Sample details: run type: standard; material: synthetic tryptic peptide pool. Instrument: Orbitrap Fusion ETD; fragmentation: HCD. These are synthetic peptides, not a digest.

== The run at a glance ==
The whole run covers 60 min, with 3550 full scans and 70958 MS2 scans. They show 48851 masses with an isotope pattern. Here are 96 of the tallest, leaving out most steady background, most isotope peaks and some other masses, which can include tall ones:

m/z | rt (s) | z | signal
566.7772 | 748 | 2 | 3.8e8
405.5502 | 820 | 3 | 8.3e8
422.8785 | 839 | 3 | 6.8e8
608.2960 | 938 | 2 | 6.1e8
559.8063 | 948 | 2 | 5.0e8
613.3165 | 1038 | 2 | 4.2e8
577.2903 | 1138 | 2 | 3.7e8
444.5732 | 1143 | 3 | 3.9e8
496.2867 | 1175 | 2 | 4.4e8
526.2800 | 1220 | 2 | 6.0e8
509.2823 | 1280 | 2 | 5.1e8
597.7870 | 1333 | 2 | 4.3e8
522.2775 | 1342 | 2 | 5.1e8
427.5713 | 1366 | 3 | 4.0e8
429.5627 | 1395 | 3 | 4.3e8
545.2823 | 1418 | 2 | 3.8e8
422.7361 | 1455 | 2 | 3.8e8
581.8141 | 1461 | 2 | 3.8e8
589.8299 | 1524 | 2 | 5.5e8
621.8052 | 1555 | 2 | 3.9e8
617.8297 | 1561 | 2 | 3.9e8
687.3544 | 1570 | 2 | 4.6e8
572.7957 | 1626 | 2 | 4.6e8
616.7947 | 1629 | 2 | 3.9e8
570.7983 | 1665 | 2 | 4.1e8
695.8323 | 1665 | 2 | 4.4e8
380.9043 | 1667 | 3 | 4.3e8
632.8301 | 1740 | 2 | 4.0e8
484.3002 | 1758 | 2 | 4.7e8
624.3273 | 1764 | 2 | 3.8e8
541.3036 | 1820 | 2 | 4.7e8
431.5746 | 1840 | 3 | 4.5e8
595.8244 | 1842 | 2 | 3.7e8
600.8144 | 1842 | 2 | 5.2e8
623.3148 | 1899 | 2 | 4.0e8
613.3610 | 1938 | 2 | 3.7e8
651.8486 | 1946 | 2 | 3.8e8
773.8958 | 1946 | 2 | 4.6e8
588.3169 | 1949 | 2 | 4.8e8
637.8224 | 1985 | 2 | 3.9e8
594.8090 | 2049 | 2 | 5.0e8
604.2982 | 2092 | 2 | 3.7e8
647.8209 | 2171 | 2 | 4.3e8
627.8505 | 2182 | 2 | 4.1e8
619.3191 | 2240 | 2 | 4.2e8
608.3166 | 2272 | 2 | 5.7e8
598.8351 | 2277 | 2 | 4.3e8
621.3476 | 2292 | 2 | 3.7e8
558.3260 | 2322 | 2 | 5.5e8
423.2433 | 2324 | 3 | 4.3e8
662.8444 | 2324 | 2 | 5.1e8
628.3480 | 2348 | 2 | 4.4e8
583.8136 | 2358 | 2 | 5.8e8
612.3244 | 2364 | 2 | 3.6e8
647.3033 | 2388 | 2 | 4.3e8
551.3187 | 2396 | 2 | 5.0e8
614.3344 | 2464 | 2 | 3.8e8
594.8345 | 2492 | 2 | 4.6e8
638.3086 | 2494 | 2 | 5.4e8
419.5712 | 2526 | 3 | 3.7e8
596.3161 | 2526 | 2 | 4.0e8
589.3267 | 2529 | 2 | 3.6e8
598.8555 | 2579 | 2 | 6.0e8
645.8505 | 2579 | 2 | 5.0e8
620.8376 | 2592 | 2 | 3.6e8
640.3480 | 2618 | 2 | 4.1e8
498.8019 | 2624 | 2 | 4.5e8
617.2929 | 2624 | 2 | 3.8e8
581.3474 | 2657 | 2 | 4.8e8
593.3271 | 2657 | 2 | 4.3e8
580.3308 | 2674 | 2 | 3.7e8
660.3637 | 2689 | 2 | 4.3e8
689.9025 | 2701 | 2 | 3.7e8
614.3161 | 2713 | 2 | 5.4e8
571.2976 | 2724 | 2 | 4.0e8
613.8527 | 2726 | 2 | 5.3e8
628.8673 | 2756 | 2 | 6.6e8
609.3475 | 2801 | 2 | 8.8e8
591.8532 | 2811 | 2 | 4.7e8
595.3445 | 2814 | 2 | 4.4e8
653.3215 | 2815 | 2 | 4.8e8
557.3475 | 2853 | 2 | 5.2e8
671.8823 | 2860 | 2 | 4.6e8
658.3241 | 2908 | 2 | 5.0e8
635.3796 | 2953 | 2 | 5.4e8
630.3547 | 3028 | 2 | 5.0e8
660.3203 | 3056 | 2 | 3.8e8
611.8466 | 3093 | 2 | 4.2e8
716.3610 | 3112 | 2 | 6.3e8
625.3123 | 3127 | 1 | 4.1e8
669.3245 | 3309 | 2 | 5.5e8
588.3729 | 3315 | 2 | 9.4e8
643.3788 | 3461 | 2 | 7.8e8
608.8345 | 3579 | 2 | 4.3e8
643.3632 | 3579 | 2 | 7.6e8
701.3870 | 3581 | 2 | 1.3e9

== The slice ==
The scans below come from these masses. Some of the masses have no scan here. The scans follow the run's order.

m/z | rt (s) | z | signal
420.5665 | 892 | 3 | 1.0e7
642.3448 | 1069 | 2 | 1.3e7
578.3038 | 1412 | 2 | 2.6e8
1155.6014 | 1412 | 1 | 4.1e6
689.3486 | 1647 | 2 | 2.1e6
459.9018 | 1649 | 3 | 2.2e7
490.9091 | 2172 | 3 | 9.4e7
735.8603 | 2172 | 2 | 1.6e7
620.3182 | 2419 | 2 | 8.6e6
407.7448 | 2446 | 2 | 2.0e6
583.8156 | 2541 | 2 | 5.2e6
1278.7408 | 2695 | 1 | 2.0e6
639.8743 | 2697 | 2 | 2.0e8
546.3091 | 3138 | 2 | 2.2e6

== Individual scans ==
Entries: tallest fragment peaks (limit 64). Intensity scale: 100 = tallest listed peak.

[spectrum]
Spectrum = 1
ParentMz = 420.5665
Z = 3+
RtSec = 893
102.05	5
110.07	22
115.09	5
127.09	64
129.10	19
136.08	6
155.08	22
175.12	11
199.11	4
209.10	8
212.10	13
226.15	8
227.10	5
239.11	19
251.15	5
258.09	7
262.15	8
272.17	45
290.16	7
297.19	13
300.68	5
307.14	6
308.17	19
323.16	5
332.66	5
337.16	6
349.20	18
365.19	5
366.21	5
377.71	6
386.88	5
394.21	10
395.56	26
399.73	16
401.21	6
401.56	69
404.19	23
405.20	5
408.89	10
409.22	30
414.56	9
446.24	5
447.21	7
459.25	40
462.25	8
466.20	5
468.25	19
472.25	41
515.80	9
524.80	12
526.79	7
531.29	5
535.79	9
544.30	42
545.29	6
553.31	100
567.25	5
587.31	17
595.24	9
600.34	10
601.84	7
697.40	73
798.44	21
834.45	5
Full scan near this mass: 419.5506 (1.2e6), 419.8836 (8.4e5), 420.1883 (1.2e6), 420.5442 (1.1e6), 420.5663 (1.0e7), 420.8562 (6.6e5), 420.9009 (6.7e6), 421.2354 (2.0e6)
Interpreted peaks: 175.12 = y1 +R; 272.17 = y2 +P; 401.21 = y3 +E; 472.25 = y4 +A; 600.34 = y5 +K; 300.68 = y5(2+); 697.40 = y6 +P; 349.20 = y6(2+); 798.44 = y7 +T; 399.73 = y7(2+); 468.25 = y8(2+) +H; 524.80 = y9(2+) +L; 553.31 = y10(2+) +G; 601.84 = y11(2+) +P; 401.56 = y11(3+); 155.08 = b2 +GP; 212.10 = b3 +G; 462.25 = b5 +LH; 459.25 = y8-H2O(2+); 515.80 = y9-H2O(2+); 544.30 = y10-H2O(2+); 127.09 = a2; 414.56 = parent-H2O(3+); 199.11 = int(TP); 226.15 = int(PK); 227.10 = int(EP); 239.11 = int(HT); 251.15 = int(LH); 297.19 = int(PKA); 308.17 = int(GLH); 409.22 = int(GLHT); 102.05 = immonium E; 110.07 = immonium H
Putative IDs:
* GPGLHTPKAEPR (prob. 99%)

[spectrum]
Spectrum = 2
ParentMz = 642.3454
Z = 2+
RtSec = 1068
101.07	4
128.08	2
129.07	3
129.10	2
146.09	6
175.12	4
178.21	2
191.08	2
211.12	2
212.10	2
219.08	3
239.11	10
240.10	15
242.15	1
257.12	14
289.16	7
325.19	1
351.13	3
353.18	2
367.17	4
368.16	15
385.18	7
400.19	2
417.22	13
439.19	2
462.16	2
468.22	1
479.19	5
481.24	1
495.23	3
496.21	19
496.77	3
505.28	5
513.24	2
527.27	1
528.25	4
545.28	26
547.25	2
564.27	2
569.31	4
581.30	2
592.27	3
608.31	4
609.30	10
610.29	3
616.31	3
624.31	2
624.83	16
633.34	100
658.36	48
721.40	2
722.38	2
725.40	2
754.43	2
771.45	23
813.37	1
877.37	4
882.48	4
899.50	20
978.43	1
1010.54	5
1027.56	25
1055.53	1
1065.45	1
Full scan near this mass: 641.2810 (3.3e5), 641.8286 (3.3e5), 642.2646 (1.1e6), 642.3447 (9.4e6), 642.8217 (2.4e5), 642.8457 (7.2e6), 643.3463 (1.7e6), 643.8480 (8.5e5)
Interpreted peaks: 175.12 = y1 +R; 289.16 = y2 +N; 417.22 = y3 +Q; 545.28 = y4 +Q; 658.36 = y5 +L; 771.45 = y6 +I; 899.50 = y7 +Q; 1027.56 = y8 +Q; 257.12 = b2 +QQ; 385.18 = b3 +Q; 513.24 = b4 +Q; 400.19 = y3-NH3; 527.27 = y4-H2O; 528.25 = y4-NH3; 882.48 = y7-NH3; 1010.54 = y8-NH3; 239.11 = b2-H2O; 240.10 = b2-NH3; 367.17 = b3-H2O; 368.16 = b3-NH3; 495.23 = b4-H2O; 496.21 = b4-NH3; 608.31 = b5-H2O; 609.30 = b5-NH3; 721.40 = b6-H2O; 722.38 = b6-NH3; 101.07 = a1; 633.34 = parent-H2O(2+); 242.15 = int(QI); 610.29 = b5-NH3 M+1
Putative IDs:
* QQQQILQQNR (prob. 99%)

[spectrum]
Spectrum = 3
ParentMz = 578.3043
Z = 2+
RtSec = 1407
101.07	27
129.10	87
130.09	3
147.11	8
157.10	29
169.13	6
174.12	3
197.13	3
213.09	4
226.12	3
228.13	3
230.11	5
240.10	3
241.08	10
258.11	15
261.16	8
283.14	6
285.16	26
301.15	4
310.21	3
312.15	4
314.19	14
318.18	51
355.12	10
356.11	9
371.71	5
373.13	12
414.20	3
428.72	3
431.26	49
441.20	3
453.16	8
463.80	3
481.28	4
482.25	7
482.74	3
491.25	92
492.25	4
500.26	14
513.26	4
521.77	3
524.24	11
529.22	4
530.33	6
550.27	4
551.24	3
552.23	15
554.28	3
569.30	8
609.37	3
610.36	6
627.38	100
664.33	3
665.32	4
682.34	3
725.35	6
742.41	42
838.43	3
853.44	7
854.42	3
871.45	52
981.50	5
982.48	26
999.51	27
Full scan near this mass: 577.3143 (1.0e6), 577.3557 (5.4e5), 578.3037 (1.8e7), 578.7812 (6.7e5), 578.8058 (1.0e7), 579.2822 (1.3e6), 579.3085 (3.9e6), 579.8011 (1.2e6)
Interpreted peaks: 147.11 = y1 +K; 261.16 = y2 +N; 318.18 = y3 +G; 431.26 = y4 +L; 530.33 = y5 +V; 627.38 = y6 +P; 314.19 = y6(2+); 742.41 = y7 +D; 371.71 = y7(2+); 871.45 = y8 +E; 999.51 = y9 +Q; 500.26 = y9(2+); 157.10 = b2 +GV; 285.16 = b3 +Q; 414.20 = b4 +E; 529.22 = b5 +D; 725.35 = b7 +PV; 838.43 = b8 +L; 130.09 = y1-NH3; 301.15 = y3-NH3; 610.36 = y6-NH3; 853.44 = y8-H2O; 854.42 = y8-NH3; 981.50 = y9-H2O; 982.48 = y9-NH3; 491.25 = y9-H2O(2+); 129.10 = a2; 569.30 = parent-H2O(2+); 169.13 = int(PV-CO); 197.13 = int(PV); 213.09 = int(DP); 228.13 = int(VQ); 230.11 = int(QE-CO); 240.10 = int(QE-H2O); 258.11 = int(QE); 310.21 = int(PVL); 312.15 = int(DPV); 355.12 = int(QED-H2O); 373.13 = int(QED); 441.20 = int(EDPV); 481.28 = int(PVLGN); 101.07 = immonium Q
Putative IDs:
* GVQEDPVLGNK (prob. 99%)

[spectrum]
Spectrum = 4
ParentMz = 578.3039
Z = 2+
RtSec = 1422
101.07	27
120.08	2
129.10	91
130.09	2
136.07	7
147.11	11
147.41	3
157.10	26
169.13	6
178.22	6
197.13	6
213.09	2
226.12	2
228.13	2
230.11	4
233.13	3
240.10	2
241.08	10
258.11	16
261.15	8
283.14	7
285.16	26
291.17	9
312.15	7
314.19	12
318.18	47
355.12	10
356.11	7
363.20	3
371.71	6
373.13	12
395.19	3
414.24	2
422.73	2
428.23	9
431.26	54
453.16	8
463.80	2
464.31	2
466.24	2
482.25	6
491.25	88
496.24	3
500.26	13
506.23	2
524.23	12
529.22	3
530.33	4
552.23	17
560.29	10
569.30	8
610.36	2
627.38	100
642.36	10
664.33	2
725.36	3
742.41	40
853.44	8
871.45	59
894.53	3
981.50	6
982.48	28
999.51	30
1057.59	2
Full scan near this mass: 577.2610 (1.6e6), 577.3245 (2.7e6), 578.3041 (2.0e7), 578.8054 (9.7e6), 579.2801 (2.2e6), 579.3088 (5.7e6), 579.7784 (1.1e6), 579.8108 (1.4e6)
The same precursor as scan 3 and at about the same time. Recurring here: scan 3's y5, y6, y6(2+), y7, y7(2+), y8, y9 and y9(2+).
Interpreted peaks: 147.11 = y1 +K; 261.15 = y2 +N; 318.18 = y3 +G; 431.26 = y4 +L; 530.33 = y5 +V; 627.38 = y6 +P; 314.19 = y6(2+); 742.41 = y7 +D; 371.71 = y7(2+); 871.45 = y8 +E; 999.51 = y9 +Q; 500.26 = y9(2+); 157.10 = b2 +GV; 285.16 = b3 +Q; 529.22 = b5 +ED; 130.09 = y1-NH3; 414.24 = y4-NH3; 610.36 = y6-NH3; 363.20 = y7-NH3(2+); 853.44 = y8-H2O; 981.50 = y9-H2O; 982.48 = y9-NH3; 491.25 = y9-H2O(2+); 129.10 = a2; 569.30 = parent-H2O(2+); 169.13 = int(PV-CO); 197.13 = int(PV); 213.09 = int(DP); 228.13 = int(VQ); 230.11 = int(QE-CO); 240.10 = int(QE-H2O); 258.11 = int(QE); 312.15 = int(DPV); 355.12 = int(QED-H2O); 373.13 = int(QED); 101.07 = immonium Q
Putative IDs:
* GVQEDPVLGNK (prob. 99%)

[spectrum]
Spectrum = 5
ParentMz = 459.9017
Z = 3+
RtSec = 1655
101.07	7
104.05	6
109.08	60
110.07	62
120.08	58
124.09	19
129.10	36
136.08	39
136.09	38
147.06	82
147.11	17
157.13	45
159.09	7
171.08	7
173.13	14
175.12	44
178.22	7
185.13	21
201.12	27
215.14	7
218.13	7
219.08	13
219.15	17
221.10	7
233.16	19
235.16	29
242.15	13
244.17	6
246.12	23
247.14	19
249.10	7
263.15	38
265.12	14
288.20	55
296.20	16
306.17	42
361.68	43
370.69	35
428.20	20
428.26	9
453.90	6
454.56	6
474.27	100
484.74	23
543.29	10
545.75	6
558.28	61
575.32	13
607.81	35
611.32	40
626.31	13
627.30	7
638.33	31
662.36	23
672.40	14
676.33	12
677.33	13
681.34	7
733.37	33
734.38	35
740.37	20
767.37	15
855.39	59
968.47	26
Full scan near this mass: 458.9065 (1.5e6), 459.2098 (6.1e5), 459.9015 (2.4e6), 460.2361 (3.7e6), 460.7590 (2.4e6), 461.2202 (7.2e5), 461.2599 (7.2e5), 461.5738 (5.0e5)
Interpreted peaks: 175.12 = y1 +R; 288.20 = y2 +I; 474.27 = y4 +GE; 611.32 = y5 +H; 306.17 = y5(2+); 740.37 = y6 +E; 370.69 = y6(2+); 855.39 = y7 +D; 428.20 = y7(2+); 968.47 = y8 +I; 484.74 = y8(2+); 558.28 = y9(2+) +F; 607.81 = y10(2+) +V; 263.15 = b2 +[Delta:H(2)C(2)]-HV; 638.33 = b5 +FID; 767.37 = b6 +E; 545.75 = b9(2+) +HGE; 361.68 = y6-H2O(2+); 136.09 = a1; 235.16 = a2; 453.90 = parent-H2O(3+); 219.15 = int(VF-CO); 247.14 = int(VF); 110.07 = immonium H; 120.08 = immonium F
Putative IDs:
* [Delta:H(2)C(2)]-HVFIDEHGEIR (prob. 85%)

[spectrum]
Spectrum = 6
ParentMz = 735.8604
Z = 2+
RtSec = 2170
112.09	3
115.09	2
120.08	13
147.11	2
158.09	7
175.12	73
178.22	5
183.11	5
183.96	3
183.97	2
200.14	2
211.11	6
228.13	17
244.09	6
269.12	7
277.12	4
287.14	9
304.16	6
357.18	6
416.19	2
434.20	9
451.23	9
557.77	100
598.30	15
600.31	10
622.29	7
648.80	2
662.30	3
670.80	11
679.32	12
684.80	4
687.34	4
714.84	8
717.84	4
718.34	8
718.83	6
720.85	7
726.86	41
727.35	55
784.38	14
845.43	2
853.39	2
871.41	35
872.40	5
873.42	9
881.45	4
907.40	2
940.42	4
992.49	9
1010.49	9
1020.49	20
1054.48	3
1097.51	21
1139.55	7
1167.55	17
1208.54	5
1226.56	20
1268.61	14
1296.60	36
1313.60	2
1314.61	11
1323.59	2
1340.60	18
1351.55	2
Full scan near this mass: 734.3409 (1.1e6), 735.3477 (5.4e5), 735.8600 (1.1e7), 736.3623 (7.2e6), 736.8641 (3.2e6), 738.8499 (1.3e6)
Interpreted peaks: 175.12 = y1 +R; 304.16 = y2 +E; 451.23 = y3 +F; 598.30 = y4 +F; 784.38 = y5 +W; 871.41 = y6 +S; 557.77 = y8(2+) +SR; 622.29 = y9(2+) +E; 679.32 = y10(2+) +N; 228.13 = b2 +IN; 357.18 = b3 +E; 600.31 = b5 +SR; 687.34 = b6 +S; 873.42 = b7 +W; 1020.49 = b8 +F; 1167.55 = b9 +F; 1296.60 = b10 +E; 648.80 = b10(2+); 158.09 = y1-NH3; 287.14 = y2-NH3; 434.20 = y3-NH3; 853.39 = y6-H2O; 1010.49 = y7-NH3; 1097.51 = y8-NH3; 1226.56 = y9-NH3; 1340.60 = y10-NH3; 670.80 = y10-NH3(2+); 211.11 = b2-NH3; 200.14 = a2; 845.43 = a7; 992.49 = a8; 1139.55 = a9; 1268.61 = a10; 726.86 = parent-H2O(2+); 727.35 = parent-NH3(2+); 244.09 = int(NE); 277.12 = int(FE); 112.09 = immonium R-NH3; 120.08 = immonium F; 872.40 = y6 M+1
Putative IDs:
* INESRSWFFER (prob. 99%)

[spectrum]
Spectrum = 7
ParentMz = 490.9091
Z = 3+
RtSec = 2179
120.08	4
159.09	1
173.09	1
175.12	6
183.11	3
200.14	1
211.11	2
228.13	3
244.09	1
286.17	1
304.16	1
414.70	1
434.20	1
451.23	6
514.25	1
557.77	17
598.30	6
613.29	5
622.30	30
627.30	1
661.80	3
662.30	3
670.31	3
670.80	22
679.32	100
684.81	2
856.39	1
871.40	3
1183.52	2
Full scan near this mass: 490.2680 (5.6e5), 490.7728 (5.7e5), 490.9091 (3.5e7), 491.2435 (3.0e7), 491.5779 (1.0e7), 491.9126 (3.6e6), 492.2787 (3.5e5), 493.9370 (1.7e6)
The same neutral mass as scan 6, in a different charge state and at about the same time. Recurring here: scan 6's y1, y2, y3, y4, y6, y8(2+), y9(2+) and y10(2+).
Interpreted peaks: 175.12 = y1 +R; 304.16 = y2 +E; 451.23 = y3 +F; 598.30 = y4 +F; 871.40 = y6 +SW; 514.25 = y7(2+) +R; 557.77 = y8(2+) +S; 622.30 = y9(2+) +E; 679.32 = y10(2+) +N; 228.13 = b2 +IN; 434.20 = y3-NH3; 613.29 = y9-H2O(2+); 670.80 = y10-NH3(2+); 211.11 = b2-NH3; 670.31 = b6-NH3; 856.39 = b7-NH3; 200.14 = a2; 244.09 = int(NE); 120.08 = immonium F; 159.09 = immonium W
Putative IDs:
* INESRSWFFER (prob. 99%)

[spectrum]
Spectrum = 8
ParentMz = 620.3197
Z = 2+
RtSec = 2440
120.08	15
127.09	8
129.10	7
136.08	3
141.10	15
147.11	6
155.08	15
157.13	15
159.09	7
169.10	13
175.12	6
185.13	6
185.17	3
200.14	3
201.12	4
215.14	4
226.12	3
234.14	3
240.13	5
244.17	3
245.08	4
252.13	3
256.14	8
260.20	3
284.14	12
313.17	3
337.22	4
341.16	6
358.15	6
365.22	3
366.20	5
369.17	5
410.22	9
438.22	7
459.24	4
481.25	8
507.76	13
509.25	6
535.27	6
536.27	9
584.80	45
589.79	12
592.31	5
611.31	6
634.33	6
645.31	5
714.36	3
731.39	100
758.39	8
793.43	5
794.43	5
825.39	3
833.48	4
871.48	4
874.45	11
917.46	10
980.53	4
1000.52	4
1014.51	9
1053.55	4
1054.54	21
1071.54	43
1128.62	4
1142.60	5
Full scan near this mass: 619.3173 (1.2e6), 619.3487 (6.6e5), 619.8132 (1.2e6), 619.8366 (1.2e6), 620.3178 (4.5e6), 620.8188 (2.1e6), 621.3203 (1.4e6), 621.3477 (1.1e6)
Interpreted peaks: 175.12 = y1 +R; 535.27 = y4 +SC[Carbamidomethyl]L; 634.33 = y5 +V; 731.39 = y6 +P; 366.20 = y6(2+); 917.46 = y7 +W; 459.24 = y7(2+); 1014.51 = y8 +P; 507.76 = y8(2+); 1071.54 = y9 +G; 536.27 = y9(2+); 584.80 = y10(2+) +P; 169.10 = b2 +AP; 226.12 = b3 +G; 509.25 = b5 +PW; 714.36 = y6-NH3; 141.10 = a2; 481.25 = a5; 611.31 = parent-H2O(2+); 127.09 = int(PG-CO); 155.08 = int(PG); 252.13 = int(PGP); 256.14 = int(PW-CO); 284.14 = int(PW); 341.16 = int(GPW); 438.22 = int(PGPW); 159.09 = immonium W
Putative IDs:
* APGPWPVSC[Carbamidomethyl]LR (prob. 99%)

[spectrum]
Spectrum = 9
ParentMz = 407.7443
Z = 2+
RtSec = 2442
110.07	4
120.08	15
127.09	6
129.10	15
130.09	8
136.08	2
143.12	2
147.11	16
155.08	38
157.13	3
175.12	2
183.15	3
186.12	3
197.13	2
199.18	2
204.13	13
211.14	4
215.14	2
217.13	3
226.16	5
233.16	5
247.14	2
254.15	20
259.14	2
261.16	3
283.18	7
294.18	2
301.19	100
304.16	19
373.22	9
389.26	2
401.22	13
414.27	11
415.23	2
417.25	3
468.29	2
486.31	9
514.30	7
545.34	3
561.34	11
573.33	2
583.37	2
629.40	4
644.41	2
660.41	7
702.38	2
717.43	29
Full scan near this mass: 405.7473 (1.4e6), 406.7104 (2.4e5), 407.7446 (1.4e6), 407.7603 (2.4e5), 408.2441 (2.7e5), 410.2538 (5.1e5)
Interpreted peaks: 147.11 = y1 +K; 204.13 = y2 +G; 301.19 = y3 +P; 414.27 = y4 +L; 561.34 = y5 +F; 660.41 = y6 +V; 717.43 = y7 +G; 155.08 = b2 +PG; 254.15 = b3 +V; 401.22 = b4 +F; 514.30 = b5 +L; 129.10 = y1-H2O; 130.09 = y1-NH3; 186.12 = y2-H2O; 283.18 = y3-H2O; 127.09 = a2; 226.16 = a3; 373.22 = a4; 486.31 = a5; 183.15 = int(LP-CO); 211.14 = int(LP); 233.16 = int(FL-CO); 247.14 = int(VF); 261.16 = int(FL); 304.16 = int(GVF); 415.23 = int(FLPG); 417.25 = int(GVFL); 120.08 = immonium F
Putative IDs:
* PGVFLPGK (prob. 99%)

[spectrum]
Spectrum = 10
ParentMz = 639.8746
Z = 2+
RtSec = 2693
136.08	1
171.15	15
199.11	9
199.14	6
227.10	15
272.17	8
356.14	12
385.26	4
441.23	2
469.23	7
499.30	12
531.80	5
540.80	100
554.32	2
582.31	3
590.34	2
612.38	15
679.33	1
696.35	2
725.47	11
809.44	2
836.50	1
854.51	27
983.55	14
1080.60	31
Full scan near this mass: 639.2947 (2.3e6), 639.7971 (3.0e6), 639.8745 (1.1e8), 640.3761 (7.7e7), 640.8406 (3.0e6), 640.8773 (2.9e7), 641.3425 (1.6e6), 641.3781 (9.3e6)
Interpreted peaks: 272.17 = y2 +PR; 385.26 = y3 +L; 499.30 = y4 +N; 612.38 = y5 +L; 725.47 = y6 +L; 854.51 = y7 +E; 983.55 = y8 +E; 1080.60 = y9 +P; 540.80 = y9(2+); 590.34 = y10(2+) +V; 199.14 = b2 +VV; 836.50 = y7-H2O; 531.80 = y9-H2O(2+); 171.15 = a2; 199.11 = int(PE-CO); 227.10 = int(PE); 356.14 = int(PEE); 469.23 = int(PEEL); 582.31 = int(PEELL); 696.35 = int(PEELLN)
Putative IDs:
* VVPEELLNLPR (prob. 99%)

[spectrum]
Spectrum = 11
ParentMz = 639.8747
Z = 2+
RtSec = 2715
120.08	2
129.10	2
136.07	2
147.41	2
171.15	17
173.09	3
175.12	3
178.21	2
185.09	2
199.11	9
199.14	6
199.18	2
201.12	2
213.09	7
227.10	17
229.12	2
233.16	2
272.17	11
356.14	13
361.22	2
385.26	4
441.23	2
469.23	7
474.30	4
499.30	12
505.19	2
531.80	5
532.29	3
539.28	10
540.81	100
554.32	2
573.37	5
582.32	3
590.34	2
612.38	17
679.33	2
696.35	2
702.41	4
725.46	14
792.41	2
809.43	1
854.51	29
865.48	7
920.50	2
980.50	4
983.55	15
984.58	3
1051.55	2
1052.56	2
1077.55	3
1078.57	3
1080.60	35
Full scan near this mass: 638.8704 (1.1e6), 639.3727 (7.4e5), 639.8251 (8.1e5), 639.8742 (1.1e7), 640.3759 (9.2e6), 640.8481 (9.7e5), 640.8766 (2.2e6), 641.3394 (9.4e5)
Same precursor as scan 10 and at about the same time. The peaks in common include scan 10's y4, y5, y6, y7, y8, y9, y9(2+) and y10(2+).
Interpreted peaks: 175.12 = y1 +R; 272.17 = y2 +P; 385.26 = y3 +L; 499.30 = y4 +N; 612.38 = y5 +L; 725.46 = y6 +L; 854.51 = y7 +E; 983.55 = y8 +E; 1080.60 = y9 +P; 540.81 = y9(2+); 590.34 = y10(2+) +V; 199.14 = b2 +VV; 531.80 = y9-H2O(2+); 532.29 = y9-NH3(2+); 171.15 = a2; 199.11 = int(PE-CO); 227.10 = int(PE); 356.14 = int(PEE); 469.23 = int(PEEL); 582.32 = int(PEELL); 696.35 = int(PEELLN)
Putative IDs:
* VVPEELLNLPR (prob. 99%)

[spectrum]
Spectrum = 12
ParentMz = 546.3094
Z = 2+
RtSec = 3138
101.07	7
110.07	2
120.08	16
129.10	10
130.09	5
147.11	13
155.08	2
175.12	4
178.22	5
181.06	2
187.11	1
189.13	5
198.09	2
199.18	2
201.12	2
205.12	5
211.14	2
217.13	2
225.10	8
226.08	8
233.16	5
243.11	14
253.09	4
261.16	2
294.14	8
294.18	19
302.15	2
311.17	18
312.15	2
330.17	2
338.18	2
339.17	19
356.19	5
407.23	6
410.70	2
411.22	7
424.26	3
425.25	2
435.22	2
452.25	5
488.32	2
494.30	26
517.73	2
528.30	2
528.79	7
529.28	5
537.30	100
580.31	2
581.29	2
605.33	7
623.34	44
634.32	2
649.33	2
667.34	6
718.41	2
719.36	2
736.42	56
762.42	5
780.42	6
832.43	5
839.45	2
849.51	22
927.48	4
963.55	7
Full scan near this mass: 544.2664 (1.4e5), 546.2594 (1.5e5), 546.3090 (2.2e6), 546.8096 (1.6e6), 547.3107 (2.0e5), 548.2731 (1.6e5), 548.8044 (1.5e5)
Interpreted peaks: 147.11 = y1 +K; 294.18 = y2 +F; 494.30 = y4 +SL; 623.34 = y5 +E; 736.42 = y6 +L; 849.51 = y7 +I; 963.55 = y8 +N; 243.11 = b2 +QN; 356.19 = b3 +I; 129.10 = y1-H2O; 130.09 = y1-NH3; 605.33 = y5-H2O; 718.41 = y6-H2O; 225.10 = b2-H2O; 226.08 = b2-NH3; 338.18 = b3-H2O; 339.17 = b3-NH3; 452.25 = b4-NH3; 580.31 = b5-H2O; 581.29 = b5-NH3; 667.34 = b6-H2O; 780.42 = b7-H2O; 927.48 = b8-H2O; 101.07 = a1; 537.30 = parent-H2O(2+); 201.12 = int(SL); 233.16 = int(LF-CO); 261.16 = int(LF); 312.15 = int(LES-H2O); 330.17 = int(LES); 120.08 = immonium F
Putative IDs:
* QNILESLFK (prob. 99%)

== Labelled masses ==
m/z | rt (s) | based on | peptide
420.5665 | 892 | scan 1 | GPGLHTPKAEPR
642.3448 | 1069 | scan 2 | QQQQILQQNR
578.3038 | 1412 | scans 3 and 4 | GVQEDPVLGNK
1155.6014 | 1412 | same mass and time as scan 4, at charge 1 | GVQEDPVLGNK
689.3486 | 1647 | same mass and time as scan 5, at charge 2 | [Delta:H(2)C(2)]-HVFIDEHGEIR
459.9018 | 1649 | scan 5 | [Delta:H(2)C(2)]-HVFIDEHGEIR
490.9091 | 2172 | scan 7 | INESRSWFFER
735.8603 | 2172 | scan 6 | INESRSWFFER
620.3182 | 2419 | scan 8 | APGPWPVSC[Carbamidomethyl]LR
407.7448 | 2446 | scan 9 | PGVFLPGK
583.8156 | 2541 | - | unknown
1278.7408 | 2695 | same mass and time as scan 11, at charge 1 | VVPEELLNLPR
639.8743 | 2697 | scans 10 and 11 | VVPEELLNLPR
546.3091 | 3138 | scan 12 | QNILESLFK